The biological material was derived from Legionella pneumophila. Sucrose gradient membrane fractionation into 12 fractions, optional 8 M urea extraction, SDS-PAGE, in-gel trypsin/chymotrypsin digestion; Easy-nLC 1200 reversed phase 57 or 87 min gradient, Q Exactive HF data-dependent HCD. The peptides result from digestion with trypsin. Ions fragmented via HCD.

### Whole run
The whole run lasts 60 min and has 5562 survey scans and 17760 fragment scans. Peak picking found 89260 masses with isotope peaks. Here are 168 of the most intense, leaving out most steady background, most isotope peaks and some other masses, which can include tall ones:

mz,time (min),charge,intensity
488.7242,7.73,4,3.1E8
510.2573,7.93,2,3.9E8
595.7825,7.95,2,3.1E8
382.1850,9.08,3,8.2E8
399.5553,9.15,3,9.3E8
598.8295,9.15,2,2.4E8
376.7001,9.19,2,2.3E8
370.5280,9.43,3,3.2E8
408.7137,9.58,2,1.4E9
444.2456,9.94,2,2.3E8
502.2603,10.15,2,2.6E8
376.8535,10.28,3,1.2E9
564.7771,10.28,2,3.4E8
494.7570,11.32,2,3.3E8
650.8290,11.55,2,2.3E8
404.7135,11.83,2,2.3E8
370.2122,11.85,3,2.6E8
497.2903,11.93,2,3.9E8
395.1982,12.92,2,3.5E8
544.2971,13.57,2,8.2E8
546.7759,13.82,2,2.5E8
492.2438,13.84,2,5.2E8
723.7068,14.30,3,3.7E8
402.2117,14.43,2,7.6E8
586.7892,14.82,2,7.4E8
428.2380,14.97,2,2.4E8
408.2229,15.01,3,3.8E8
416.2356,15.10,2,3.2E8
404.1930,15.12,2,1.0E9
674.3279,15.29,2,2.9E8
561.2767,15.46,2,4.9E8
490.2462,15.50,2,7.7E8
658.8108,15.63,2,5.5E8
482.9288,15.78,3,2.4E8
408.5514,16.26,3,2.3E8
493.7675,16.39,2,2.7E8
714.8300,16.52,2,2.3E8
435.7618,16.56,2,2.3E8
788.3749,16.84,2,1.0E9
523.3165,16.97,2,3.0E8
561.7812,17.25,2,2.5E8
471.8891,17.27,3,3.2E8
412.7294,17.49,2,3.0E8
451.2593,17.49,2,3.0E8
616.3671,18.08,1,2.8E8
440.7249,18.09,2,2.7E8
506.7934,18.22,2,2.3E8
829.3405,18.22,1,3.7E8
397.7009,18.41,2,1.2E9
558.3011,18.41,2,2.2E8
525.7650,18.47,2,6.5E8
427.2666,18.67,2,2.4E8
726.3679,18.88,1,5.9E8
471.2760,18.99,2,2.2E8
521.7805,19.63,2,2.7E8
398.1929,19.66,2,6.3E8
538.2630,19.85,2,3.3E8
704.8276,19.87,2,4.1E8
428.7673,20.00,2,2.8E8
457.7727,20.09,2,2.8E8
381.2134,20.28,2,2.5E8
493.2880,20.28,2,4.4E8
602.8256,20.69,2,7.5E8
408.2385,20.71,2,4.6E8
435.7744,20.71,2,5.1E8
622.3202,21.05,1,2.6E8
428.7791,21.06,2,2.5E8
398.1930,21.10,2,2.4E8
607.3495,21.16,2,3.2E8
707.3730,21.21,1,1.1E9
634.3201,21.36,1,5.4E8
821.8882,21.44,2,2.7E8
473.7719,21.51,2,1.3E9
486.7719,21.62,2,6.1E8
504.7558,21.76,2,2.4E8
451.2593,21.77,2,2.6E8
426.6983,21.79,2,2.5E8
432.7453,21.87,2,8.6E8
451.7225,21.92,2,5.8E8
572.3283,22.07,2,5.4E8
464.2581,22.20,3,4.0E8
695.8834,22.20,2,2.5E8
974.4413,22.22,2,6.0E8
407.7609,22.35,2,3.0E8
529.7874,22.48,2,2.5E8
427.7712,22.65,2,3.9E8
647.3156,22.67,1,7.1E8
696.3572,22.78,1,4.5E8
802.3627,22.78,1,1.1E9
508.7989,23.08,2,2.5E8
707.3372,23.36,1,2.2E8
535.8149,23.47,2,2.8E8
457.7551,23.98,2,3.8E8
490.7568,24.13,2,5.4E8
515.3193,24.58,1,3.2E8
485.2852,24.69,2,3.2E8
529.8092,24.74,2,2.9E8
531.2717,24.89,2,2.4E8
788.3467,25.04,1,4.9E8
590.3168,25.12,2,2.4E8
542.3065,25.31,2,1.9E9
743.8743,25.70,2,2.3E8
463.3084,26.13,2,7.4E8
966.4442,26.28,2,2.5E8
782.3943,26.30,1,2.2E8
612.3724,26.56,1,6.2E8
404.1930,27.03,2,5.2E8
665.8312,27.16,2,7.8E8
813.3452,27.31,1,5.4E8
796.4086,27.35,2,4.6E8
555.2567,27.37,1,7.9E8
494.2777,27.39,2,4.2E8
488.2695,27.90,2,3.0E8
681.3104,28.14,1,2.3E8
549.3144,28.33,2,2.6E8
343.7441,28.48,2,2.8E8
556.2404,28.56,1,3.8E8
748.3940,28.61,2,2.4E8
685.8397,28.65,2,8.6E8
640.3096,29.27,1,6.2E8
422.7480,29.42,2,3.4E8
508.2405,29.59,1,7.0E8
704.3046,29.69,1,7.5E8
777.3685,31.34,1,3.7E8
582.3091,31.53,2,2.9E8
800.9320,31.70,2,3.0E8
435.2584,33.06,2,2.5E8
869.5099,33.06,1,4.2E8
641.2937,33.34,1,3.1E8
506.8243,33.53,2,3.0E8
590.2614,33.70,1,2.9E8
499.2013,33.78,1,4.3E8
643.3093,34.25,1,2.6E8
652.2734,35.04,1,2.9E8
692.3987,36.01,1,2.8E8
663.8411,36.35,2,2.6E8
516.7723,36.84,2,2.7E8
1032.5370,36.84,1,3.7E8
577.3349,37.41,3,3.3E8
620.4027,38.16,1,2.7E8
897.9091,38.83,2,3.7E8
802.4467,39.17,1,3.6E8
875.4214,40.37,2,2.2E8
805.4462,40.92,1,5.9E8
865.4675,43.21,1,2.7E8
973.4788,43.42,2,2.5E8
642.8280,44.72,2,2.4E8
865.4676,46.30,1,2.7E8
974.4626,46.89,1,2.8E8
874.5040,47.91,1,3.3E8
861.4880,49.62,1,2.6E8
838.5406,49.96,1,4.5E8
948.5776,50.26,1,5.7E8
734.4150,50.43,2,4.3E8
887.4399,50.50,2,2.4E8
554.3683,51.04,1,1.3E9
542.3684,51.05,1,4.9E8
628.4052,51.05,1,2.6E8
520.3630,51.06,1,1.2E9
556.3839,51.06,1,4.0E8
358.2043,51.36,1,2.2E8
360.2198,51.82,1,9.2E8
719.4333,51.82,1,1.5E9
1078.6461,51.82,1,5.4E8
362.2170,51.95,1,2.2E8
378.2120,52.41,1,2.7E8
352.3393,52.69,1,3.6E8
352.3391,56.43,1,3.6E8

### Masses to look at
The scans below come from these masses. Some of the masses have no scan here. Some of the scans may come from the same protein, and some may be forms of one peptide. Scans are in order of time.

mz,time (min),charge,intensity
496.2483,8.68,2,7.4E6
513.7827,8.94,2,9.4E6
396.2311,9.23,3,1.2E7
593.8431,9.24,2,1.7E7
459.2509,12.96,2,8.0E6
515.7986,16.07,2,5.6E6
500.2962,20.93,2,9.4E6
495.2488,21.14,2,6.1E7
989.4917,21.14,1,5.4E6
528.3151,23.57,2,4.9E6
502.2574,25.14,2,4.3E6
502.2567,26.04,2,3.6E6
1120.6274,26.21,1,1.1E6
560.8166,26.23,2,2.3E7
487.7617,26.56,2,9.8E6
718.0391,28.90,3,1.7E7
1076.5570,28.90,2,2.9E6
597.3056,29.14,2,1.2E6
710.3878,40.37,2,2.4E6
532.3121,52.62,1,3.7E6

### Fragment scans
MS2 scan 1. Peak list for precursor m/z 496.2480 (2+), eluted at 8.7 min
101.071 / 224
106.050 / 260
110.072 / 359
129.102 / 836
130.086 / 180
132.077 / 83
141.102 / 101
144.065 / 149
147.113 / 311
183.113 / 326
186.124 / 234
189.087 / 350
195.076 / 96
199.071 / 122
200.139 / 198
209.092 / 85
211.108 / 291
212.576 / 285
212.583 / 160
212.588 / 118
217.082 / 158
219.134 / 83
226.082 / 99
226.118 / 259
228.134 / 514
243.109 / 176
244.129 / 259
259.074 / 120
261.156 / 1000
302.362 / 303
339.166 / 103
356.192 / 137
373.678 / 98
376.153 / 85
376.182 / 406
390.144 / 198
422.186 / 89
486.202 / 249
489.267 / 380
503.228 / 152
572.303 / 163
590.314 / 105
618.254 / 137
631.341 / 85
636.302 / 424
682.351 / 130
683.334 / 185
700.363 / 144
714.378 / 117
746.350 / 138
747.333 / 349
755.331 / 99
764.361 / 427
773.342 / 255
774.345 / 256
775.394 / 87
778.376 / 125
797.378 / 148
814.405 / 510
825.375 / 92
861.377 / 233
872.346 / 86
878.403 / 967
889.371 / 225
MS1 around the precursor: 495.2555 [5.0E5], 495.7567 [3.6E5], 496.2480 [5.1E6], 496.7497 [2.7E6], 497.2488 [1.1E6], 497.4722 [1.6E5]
Top hit: INQM[Oxidation]IDNK, 0.99
Peak labels:
y1 147.113
y2 261.156
y3 376.182
y4 489.267
y5 636.302
y6 764.361
y7 878.403
b2 228.134
b3 356.192
b4 503.228
y1-H2O 129.102
y1-NH3 130.086
y2-NH3 244.129
y5-CH4SO 572.303
y6-CH4SO 700.363
y6-H2O 746.350
y6-NH3 747.333
y6-H2O²⁺ 373.678
y7-CH4SO 814.405
y7-NH3 861.377
b2-NH3 211.108
b3-NH3 339.166
b4-NH3 486.202
a2 200.139
internal NQ 243.109
internal M[Oxidation]ID 376.153
internal NQM[Oxidation] 390.144
imm. Q 101.071

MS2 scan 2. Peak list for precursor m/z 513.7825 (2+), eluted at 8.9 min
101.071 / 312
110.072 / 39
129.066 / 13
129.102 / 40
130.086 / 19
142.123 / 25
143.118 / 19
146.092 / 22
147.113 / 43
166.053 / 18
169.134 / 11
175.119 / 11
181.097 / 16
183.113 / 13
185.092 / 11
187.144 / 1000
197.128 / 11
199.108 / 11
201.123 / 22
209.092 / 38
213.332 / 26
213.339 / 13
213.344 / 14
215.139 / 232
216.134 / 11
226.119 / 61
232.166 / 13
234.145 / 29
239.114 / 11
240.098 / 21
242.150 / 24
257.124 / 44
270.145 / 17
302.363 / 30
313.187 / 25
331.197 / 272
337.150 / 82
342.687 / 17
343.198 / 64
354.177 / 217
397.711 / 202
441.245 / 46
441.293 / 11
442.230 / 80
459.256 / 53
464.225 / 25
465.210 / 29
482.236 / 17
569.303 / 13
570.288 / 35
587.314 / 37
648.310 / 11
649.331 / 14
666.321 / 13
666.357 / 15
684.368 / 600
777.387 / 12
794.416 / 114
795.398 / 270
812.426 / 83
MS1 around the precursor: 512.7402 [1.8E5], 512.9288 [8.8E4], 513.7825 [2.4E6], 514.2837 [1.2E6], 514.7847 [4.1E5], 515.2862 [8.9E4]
Top hit: TIQPQQPSK, 0.99
Peak labels:
y1 147.113
y2 234.145
y3 331.197
y4 459.256
y5 587.314
y6 684.368
y6²⁺ 342.687
y7 812.426
b2 215.139
b3 343.198
y1-H2O 129.102
y1-NH3 130.086
y2-H2O 216.134
y3-H2O 313.187
y4-H2O 441.245
y4-NH3 442.230
y5-H2O 569.303
y5-NH3 570.288
y6-H2O 666.357
y7-H2O 794.416
y7-NH3 795.398
y7-H2O²⁺ 397.711
b2-H2O 197.128
a2 187.144
internal PS 185.092
internal QP 226.119
internal IQ 242.150
internal QQ 257.124
internal QPQ 354.177
internal QPQQ 482.236
imm. Q 101.071

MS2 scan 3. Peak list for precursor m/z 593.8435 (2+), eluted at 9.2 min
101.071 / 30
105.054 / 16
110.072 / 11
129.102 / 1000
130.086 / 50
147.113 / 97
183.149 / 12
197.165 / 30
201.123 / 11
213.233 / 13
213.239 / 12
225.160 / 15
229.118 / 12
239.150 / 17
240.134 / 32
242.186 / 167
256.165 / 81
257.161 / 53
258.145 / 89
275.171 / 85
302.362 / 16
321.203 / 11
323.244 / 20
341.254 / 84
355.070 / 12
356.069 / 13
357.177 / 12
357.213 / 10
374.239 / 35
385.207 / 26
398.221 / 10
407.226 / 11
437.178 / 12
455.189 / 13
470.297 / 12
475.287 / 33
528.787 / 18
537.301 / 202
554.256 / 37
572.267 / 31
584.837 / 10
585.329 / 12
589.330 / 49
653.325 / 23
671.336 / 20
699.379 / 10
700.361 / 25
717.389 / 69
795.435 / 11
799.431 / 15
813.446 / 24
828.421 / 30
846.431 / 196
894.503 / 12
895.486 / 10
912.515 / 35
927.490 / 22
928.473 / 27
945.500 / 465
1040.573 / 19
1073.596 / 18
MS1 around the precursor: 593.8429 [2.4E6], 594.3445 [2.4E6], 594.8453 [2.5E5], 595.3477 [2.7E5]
Top hit: IKVEQNTVQK, 0.99
Peak labels:
y1 147.113
y2 275.171
y3 374.239
y4 475.287
y5 589.330
y6 717.389
y7 846.431
y8 945.500
y9 1073.596
y9²⁺ 537.301
b2 242.186
b3 341.254
b4 470.297
b7 813.446
b7²⁺ 407.226
b8 912.515
b9 1040.573
y1-H2O 129.102
y1-NH3 130.086
y2-H2O 257.161
y2-NH3 258.145
y3-NH3 357.213
y6-H2O 699.379
y6-NH3 700.361
y7-H2O 828.421
y8-H2O 927.490
y8-NH3 928.473
y9-NH3²⁺ 528.787
b2-NH3 225.160
b3-H2O 323.244
b7-H2O 795.435
b7-H2O²⁺ 398.221
b8-H2O 894.503
b8-NH3 895.486
p-H2O²⁺ 584.837
p-NH3²⁺ 585.329
internal TV 201.123
internal VE 229.118
internal VEQ 357.177
imm. Q 101.071

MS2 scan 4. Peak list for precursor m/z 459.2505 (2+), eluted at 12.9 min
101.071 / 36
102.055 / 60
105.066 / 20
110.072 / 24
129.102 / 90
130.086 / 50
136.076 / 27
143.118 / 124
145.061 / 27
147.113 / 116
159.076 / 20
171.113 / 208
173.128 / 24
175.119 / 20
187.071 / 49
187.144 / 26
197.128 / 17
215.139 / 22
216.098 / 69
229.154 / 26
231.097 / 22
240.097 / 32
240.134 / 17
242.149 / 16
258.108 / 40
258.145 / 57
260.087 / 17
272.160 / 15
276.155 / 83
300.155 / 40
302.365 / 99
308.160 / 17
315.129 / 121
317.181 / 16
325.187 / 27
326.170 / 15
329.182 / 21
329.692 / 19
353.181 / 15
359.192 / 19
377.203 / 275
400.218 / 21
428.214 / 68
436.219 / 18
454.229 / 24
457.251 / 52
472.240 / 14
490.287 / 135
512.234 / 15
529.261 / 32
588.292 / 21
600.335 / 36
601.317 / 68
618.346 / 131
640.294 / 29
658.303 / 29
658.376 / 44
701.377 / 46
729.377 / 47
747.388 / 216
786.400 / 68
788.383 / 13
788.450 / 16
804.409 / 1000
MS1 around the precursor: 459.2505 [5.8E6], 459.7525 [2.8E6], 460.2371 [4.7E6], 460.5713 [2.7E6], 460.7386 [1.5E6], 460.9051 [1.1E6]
Top hit: ENAITEIK, 0.80
Peak labels:
y1 147.113
y4 490.287
y7 788.450
b3 315.129
b4 428.214
b5 529.261
b6 658.303
y1-H2O 129.102
y1-NH3 130.086
b5-NH3 512.234
b6-H2O 640.294
a1 102.055
a2 216.098
a4 400.218

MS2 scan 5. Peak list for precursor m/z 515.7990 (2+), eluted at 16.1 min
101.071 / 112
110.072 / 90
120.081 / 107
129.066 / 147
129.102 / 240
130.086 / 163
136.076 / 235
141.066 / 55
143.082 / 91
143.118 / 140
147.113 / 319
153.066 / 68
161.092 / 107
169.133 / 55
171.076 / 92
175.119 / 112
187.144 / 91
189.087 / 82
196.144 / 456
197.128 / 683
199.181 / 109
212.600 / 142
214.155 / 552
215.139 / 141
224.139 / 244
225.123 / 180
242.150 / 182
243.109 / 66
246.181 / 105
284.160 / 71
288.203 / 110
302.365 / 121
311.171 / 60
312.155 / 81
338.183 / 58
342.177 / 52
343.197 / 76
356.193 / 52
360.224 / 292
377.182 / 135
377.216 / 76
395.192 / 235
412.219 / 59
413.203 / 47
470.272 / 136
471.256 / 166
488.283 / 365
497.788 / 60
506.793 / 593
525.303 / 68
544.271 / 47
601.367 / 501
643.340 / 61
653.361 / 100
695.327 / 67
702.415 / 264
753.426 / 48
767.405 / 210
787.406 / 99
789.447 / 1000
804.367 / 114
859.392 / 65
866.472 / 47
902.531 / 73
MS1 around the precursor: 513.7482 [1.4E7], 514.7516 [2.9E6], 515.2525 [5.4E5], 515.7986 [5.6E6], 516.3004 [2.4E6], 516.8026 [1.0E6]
Top hit: QLSTLQNVK, 0.99
Peak labels:
y1 147.113
y2 246.181
y3 360.224
y4 488.283
y5 601.367
y6 702.415
y7 789.447
y8 902.531
b2 242.150
y1-H2O 129.102
y1-NH3 130.086
y3-NH3 343.197
y4-H2O 470.272
y4-NH3 471.256
b2-H2O 224.139
b2-NH3 225.123
b3-H2O 311.171
b3-NH3 312.155
b4-H2O 412.219
b4-NH3 413.203
b5-H2O 525.303
b6-H2O 653.361
b7-H2O 767.405
b8-H2O 866.472
a1 101.071
a2 214.155
p-H2O²⁺ 506.793
internal ST-CO 161.092
internal ST-H2O 171.076
internal TL-CO 187.144
internal ST 189.087
internal TL-H2O 197.128
internal TL 215.139
internal QN 243.109
internal QNV 342.177
internal LQN 356.193

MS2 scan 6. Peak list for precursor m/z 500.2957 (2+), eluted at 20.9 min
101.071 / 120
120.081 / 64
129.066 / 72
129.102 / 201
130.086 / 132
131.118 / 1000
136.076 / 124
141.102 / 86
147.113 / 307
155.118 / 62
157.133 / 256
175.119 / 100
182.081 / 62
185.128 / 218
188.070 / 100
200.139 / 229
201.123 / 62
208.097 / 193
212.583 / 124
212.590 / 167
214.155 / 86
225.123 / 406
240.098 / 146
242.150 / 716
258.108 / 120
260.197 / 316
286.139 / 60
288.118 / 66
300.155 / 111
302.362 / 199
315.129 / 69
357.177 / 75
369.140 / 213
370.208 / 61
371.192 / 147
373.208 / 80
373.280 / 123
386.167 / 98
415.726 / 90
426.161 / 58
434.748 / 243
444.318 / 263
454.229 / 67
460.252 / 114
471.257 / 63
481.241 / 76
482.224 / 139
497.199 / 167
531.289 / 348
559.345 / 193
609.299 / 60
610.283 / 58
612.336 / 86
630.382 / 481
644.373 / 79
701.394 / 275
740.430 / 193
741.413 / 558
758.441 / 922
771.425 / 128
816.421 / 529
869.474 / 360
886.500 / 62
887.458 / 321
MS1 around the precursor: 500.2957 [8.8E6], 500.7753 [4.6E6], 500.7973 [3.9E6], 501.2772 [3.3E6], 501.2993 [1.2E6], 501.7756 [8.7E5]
Top hit: LQQADALLK, 0.99
Peak labels:
y1 147.113
y2 260.197
y3 373.280
y4 444.318
y5 559.345
y6 630.382
y7 758.441
y8 886.500
b2 242.150
b3 370.208
y1-H2O 129.102
y1-NH3 130.086
y7-H2O 740.430
y7-NH3 741.413
y8-NH3 869.474
y8-H2O²⁺ 434.748
b2-NH3 225.123
b6-H2O 609.299
b6-NH3 610.283
a2 214.155
internal AL-CO 157.133
internal AL 185.128
internal ADA 258.108
internal DAL 300.155
internal QAD 315.129
internal ADAL 371.192
internal QADA 386.167
imm. Q 101.071

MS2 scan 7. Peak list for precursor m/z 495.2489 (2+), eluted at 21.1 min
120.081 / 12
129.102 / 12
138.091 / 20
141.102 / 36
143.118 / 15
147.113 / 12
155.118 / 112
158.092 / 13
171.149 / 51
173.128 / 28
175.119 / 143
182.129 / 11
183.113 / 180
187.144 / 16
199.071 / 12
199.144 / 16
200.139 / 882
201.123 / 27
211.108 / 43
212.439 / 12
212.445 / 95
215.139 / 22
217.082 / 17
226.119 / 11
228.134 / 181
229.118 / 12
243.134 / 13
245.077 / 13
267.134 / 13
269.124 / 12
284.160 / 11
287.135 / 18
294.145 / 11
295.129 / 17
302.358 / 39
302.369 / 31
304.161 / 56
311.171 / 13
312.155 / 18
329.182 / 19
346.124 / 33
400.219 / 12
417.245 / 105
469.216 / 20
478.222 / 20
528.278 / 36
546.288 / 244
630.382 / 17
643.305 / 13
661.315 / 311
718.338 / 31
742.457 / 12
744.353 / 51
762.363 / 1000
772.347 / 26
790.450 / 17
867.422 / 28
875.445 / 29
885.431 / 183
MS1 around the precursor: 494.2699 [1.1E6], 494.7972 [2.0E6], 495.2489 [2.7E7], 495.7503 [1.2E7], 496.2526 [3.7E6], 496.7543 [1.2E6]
Top hit: NLTDELER, 0.99
Peak labels:
y1 175.119
y2 304.161
y3 417.245
y4 546.288
y5 661.315
y6 762.363
y7 875.445
b2 228.134
b3 329.182
y1-NH3 158.092
y2-NH3 287.135
y3-NH3 400.219
y4-H2O 528.278
y5-H2O 643.305
y6-H2O 744.353
b2-NH3 211.108
b3-H2O 311.171
b3-NH3 312.155
a2 200.139
internal LT-CO 187.144
internal TD-H2O 199.071
internal LT 215.139
internal TD 217.082
internal EL 243.134
internal DE 245.077
internal TDE 346.124

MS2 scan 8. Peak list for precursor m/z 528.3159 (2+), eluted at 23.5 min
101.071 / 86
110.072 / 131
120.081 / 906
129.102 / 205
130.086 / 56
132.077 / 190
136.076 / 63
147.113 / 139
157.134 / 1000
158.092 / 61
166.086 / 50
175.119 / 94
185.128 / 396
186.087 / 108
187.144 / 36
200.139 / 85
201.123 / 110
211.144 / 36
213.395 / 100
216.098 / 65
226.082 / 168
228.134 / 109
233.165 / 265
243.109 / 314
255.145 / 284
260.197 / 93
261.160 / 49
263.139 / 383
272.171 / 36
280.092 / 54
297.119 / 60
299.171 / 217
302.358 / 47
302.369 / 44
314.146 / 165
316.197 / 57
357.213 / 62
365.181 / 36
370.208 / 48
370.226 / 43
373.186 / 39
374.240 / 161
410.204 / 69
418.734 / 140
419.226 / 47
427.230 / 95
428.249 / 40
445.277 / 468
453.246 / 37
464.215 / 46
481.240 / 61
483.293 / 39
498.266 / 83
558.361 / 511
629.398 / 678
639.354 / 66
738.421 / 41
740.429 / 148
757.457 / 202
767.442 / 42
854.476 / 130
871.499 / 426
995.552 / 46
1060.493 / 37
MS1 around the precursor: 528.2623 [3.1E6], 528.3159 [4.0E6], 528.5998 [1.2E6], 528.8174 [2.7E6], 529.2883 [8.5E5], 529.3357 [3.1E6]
Top hit: ALNQAIANLK, 0.99
Peak labels:
y1 147.113
y2 260.197
y3 374.240
y4 445.277
y5 558.361
y6 629.398
y7 757.457
y8 871.499
b2 185.128
b3 299.171
b4 427.230
b5 498.266
y1-H2O 129.102
y1-NH3 130.086
y3-NH3 357.213
y4-NH3 428.249
y7-NH3 740.429
y8-NH3 854.476
b4-NH3 410.204
b5-NH3 481.240
a2 157.134
internal AN-CO 158.092
internal AN 186.087
internal LN-CO 200.139
internal LN 228.134
internal NQ 243.109
internal NQA 314.146
internal AIAN 370.208
imm. Q 101.071

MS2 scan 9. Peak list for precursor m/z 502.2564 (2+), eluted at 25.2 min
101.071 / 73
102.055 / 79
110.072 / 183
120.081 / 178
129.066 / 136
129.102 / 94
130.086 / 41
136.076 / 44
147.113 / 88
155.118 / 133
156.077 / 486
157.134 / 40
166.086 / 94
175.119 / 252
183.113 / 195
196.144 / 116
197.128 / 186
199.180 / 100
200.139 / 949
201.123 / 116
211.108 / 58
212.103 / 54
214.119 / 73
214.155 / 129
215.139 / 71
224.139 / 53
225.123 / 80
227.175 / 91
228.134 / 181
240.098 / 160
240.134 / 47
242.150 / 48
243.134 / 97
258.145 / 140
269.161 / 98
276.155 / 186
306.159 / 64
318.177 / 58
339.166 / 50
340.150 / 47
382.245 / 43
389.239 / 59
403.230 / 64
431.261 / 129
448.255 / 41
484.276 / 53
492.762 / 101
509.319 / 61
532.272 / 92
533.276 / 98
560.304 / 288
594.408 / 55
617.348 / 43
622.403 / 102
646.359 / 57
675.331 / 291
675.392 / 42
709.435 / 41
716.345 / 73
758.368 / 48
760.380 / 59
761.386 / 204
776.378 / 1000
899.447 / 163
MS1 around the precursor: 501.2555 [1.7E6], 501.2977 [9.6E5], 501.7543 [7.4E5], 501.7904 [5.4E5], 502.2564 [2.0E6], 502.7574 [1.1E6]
Against scan 7, this peptide measures about 14.01 Da heavier. The peaks in common include that scan's b2 and y1. Shifted by that mass: scan 7's y2 to 318.177, y3 to 431.261, y4 to 560.304, y5 to 675.331, y6 to 776.378.
Top hit: NLTDELE[Methyl]R, 0.90
Peak labels:
y1 175.119
y2 318.177
y3 431.261
y4 560.304
y5 675.331
y6 776.378
b2 228.134
y6-H2O 758.368
b2-NH3 211.108
a2 200.139
imm. E 102.055

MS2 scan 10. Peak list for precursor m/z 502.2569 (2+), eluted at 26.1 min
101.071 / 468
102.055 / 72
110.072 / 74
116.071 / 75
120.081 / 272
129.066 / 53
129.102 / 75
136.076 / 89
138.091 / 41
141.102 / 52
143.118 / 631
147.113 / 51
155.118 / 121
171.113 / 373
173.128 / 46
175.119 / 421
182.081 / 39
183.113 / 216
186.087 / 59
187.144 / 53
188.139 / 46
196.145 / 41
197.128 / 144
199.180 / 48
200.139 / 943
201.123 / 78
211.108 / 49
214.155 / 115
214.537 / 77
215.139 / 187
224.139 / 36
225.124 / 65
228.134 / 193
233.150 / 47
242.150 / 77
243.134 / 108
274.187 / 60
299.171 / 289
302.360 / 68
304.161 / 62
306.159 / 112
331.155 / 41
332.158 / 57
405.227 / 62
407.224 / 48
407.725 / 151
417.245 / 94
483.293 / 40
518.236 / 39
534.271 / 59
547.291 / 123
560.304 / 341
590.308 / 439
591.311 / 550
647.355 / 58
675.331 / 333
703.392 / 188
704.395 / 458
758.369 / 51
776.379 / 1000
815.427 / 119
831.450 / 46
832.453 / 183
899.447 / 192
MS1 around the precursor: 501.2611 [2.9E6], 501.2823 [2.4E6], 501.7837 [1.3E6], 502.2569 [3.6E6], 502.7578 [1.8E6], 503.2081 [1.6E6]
Same precursor as scan 9. A modification may sit on another residue here, which would move the fragments between the two sites. Shared peaks include that scan's b2, y1, y4, y5 and y6.
Top hit: NLTDE[Methyl]LER, 0.90
Peak labels:
y1 175.119
y2 304.161
y3 417.245
y4 560.304
y5 675.331
y6 776.379
b2 228.134
y6-H2O 758.369
b2-NH3 211.108
a2 200.139
imm. E 102.055

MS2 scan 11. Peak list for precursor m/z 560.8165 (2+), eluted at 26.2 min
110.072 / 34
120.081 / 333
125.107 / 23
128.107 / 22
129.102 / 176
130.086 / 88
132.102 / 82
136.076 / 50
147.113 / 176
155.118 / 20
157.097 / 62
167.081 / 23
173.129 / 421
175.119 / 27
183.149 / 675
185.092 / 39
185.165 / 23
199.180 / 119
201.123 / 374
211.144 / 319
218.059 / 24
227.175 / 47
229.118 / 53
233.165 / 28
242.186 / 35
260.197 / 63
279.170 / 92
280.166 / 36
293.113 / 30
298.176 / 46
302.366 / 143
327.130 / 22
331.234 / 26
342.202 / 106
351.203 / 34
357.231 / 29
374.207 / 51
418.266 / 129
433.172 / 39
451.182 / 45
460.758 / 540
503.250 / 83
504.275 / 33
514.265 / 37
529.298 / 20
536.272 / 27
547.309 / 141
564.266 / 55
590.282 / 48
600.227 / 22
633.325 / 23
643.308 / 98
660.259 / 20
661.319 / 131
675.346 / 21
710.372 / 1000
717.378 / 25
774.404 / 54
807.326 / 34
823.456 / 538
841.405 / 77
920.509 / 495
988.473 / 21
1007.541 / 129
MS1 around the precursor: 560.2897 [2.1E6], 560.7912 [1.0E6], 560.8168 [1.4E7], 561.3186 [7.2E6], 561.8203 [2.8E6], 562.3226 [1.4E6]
Top hit: ISPLYESAIK, 0.99
Peak labels:
y1 147.113
y2 260.197
y3 331.234
y4 418.266
y5 547.309
y6 710.372
y7 823.456
y8 920.509
y8²⁺ 460.758
y9 1007.541
y9²⁺ 504.275
b2 201.123
b3 298.176
y1-H2O 129.102
y1-NH3 130.086
y2-H2O 242.186
y5-H2O 529.298
b3-H2O 280.166
a2 173.129
internal SP-CO 157.097
internal SP-H2O 167.081
internal PL-CO 183.149
internal SP 185.092
internal PL 211.144
internal YE 293.113
internal PLY 374.207
internal YESA 451.182
internal PLYE 503.250
internal PLYES 590.282
internal PLYESA 661.319
imm. Y 136.076

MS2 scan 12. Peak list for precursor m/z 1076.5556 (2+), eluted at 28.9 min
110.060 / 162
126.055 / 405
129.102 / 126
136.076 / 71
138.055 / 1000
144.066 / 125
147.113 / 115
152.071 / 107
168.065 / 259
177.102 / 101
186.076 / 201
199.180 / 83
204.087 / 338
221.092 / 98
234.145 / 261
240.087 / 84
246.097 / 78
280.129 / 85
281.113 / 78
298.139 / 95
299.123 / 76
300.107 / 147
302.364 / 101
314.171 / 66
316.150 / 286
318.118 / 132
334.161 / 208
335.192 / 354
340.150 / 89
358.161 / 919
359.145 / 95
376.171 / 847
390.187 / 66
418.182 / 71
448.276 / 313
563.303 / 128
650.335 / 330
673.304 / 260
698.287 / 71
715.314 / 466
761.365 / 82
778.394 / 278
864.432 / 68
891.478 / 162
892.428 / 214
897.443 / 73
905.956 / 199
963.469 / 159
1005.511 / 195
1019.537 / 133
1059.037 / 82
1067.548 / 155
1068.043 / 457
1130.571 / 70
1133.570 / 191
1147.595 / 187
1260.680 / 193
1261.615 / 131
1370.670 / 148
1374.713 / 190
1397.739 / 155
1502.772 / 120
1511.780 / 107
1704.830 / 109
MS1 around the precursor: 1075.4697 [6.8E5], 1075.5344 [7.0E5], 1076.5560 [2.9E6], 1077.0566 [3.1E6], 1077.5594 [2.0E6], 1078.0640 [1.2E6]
Top hit: LLDNNANHLQQIQSDLTSK, 0.99
Peak labels:
y1 147.113
y2 234.145
y3 335.192
y4 448.276
y5 563.303
y6 650.335
y7 778.394
y8 891.478
y9 1019.537
y10 1147.595
y11 1260.680
y12 1397.739
y13 1511.780
y16²⁺ 905.956
y17²⁺ 963.469
b8 892.428
b9 1005.511
b10 1133.570
b12 1374.713
b13 1502.772
b15 1704.830
y1-H2O 129.102
y7-NH3 761.365
y10-NH3 1130.571
y16-NH3²⁺ 897.443
a2 199.180
a8 864.432
p-H2O²⁺ 1067.548
p-NH3²⁺ 1068.043
internal SDL-H2O 298.139
internal SDL 316.150

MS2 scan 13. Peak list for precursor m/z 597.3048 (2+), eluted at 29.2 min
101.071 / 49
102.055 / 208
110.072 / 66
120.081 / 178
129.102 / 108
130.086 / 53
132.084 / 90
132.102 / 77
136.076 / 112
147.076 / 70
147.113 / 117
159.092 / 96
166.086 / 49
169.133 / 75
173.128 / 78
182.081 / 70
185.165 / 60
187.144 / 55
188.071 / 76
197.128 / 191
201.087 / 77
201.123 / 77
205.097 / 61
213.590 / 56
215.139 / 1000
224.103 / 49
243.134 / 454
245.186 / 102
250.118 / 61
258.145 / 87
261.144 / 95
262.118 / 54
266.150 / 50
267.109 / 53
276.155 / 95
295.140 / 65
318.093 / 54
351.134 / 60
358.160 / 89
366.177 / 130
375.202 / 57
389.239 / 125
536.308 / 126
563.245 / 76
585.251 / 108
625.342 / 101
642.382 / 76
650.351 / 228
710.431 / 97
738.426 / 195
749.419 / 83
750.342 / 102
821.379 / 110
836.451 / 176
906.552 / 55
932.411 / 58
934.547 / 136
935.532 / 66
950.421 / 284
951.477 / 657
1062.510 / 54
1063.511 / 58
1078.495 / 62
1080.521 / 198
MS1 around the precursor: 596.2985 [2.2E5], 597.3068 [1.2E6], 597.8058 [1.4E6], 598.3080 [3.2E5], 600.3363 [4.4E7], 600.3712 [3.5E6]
Top hit: LQ[Deamidated]DSVNFLEK, 0.99
Peak labels:
y1 147.113
y2 276.155
y3 389.239
y4 536.308
y5 650.351
y6 749.419
y7 836.451
y8 951.477
y9 1080.521
b2 243.134
b3 358.160
y1-H2O 129.102
y1-NH3 130.086
y2-H2O 258.145
y9-H2O 1062.510
a2 215.139
internal NF 262.118
internal NFL 375.202
imm. E 102.055
imm. F 120.081
y9-H2O isotope 1063.511

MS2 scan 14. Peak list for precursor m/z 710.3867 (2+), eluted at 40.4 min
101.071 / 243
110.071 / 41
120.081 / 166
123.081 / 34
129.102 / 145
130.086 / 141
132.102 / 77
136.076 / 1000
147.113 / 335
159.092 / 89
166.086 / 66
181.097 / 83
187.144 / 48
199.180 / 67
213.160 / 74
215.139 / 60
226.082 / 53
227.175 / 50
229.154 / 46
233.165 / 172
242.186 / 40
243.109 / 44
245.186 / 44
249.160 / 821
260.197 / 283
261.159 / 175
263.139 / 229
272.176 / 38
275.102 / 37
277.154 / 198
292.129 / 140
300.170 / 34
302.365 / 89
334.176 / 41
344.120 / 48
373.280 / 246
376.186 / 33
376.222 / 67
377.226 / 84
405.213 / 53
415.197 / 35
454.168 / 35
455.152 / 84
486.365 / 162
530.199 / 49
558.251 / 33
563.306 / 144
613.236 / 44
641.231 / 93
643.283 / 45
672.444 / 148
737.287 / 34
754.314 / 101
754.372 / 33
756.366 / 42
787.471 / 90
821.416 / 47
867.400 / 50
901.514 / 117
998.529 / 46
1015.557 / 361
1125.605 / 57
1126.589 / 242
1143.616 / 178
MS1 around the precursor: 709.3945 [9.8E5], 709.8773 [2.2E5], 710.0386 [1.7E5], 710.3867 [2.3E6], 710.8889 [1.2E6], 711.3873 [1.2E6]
Top hit: LYQNNDWLLLK, 0.99
Peak labels:
y1 147.113
y2 260.197
y3 373.280
y4 486.365
y5 672.444
y6 787.471
y7 901.514
y8 1015.557
y9 1143.616
b2 277.154
b3 405.213
y1-H2O 129.102
y1-NH3 130.086
y2-H2O 242.186
y8-NH3 998.529
y9-H2O 1125.605
y9-NH3 1126.589
y9-H2O²⁺ 563.306
a2 249.160
internal LL-CO 199.180
internal LL 227.175
internal QN 243.109
internal WL-CO 272.176
internal YQ 292.129
internal WL 300.170
internal NND 344.120
internal DWL 415.197
internal NNDW 530.199
imm. Q 101.071
imm. Y 136.076
imm. W 159.092

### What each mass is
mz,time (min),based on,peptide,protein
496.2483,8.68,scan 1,INQM[Oxidation]IDNK,Uroporphyrinogen-III C-methyltransferase (A0AAN5PH27)
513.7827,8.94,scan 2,TIQPQQPSK,Uroporphyrinogen-III C-methyltransferase (A0AAN5PH27)
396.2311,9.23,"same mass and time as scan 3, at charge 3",IKVEQNTVQK,Uroporphyrinogen-III C-methyltransferase (A0AAN5PH27)
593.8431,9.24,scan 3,IKVEQNTVQK,Uroporphyrinogen-III C-methyltransferase (A0AAN5PH27)
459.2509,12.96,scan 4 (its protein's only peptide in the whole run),ENAITEIK (uncertain),"3-hydroxy-3-methylglutaryl-CoA reductase (A0AAN5R4H2), if the peptide is right (rests on one peptide)"
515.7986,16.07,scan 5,QLSTLQNVK,Uroporphyrinogen-III C-methyltransferase (A0AAN5PH27)
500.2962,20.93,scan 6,LQQADALLK,Uroporphyrinogen-III C-methyltransferase (A0AAN5PH27)
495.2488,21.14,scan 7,NLTDELER,Uroporphyrinogen-III C-methyltransferase (A0AAN5PH27)
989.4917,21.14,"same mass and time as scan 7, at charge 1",NLTDELER,Uroporphyrinogen-III C-methyltransferase (A0AAN5PH27)
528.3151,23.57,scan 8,ALNQAIANLK,Uroporphyrinogen-III C-methyltransferase (A0AAN5PH27)
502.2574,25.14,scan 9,NLTDELE[Methyl]R,Uroporphyrinogen-III C-methyltransferase (A0AAN5PH27)
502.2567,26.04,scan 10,NLTDE[Methyl]LER,Uroporphyrinogen-III C-methyltransferase (A0AAN5PH27)
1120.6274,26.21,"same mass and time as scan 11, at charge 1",ISPLYESAIK,Uroporphyrinogen-III C-methyltransferase (A0AAN5PH27)
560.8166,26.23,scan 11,ISPLYESAIK,Uroporphyrinogen-III C-methyltransferase (A0AAN5PH27)
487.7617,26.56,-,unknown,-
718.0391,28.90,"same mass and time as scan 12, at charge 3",LLDNNANHLQQIQSDLTSK,Uroporphyrinogen-III C-methyltransferase (A0AAN5PH27)
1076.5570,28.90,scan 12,LLDNNANHLQQIQSDLTSK,Uroporphyrinogen-III C-methyltransferase (A0AAN5PH27)
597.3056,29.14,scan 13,LQ[Deamidated]DSVNFLEK,Uroporphyrinogen-III C-methyltransferase (A0AAN5PH27)
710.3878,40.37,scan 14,LYQNNDWLLLK,Uroporphyrinogen-III C-methyltransferase (A0AAN5PH27)
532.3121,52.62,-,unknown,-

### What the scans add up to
- Scans 1, 2, 3, 5, 6, 7, 8, 9, 10, 11, 12, 13 and 14: 11 peptides of Uroporphyrinogen-III C-methyltransferase (JBJ86_01185, A0AAN5PH27). These scans cover residues 11-19, 76-112, 128-138, 163-171, 247-256, 271-280, 305-314, 330-338 and 353-360 of its 374 residues.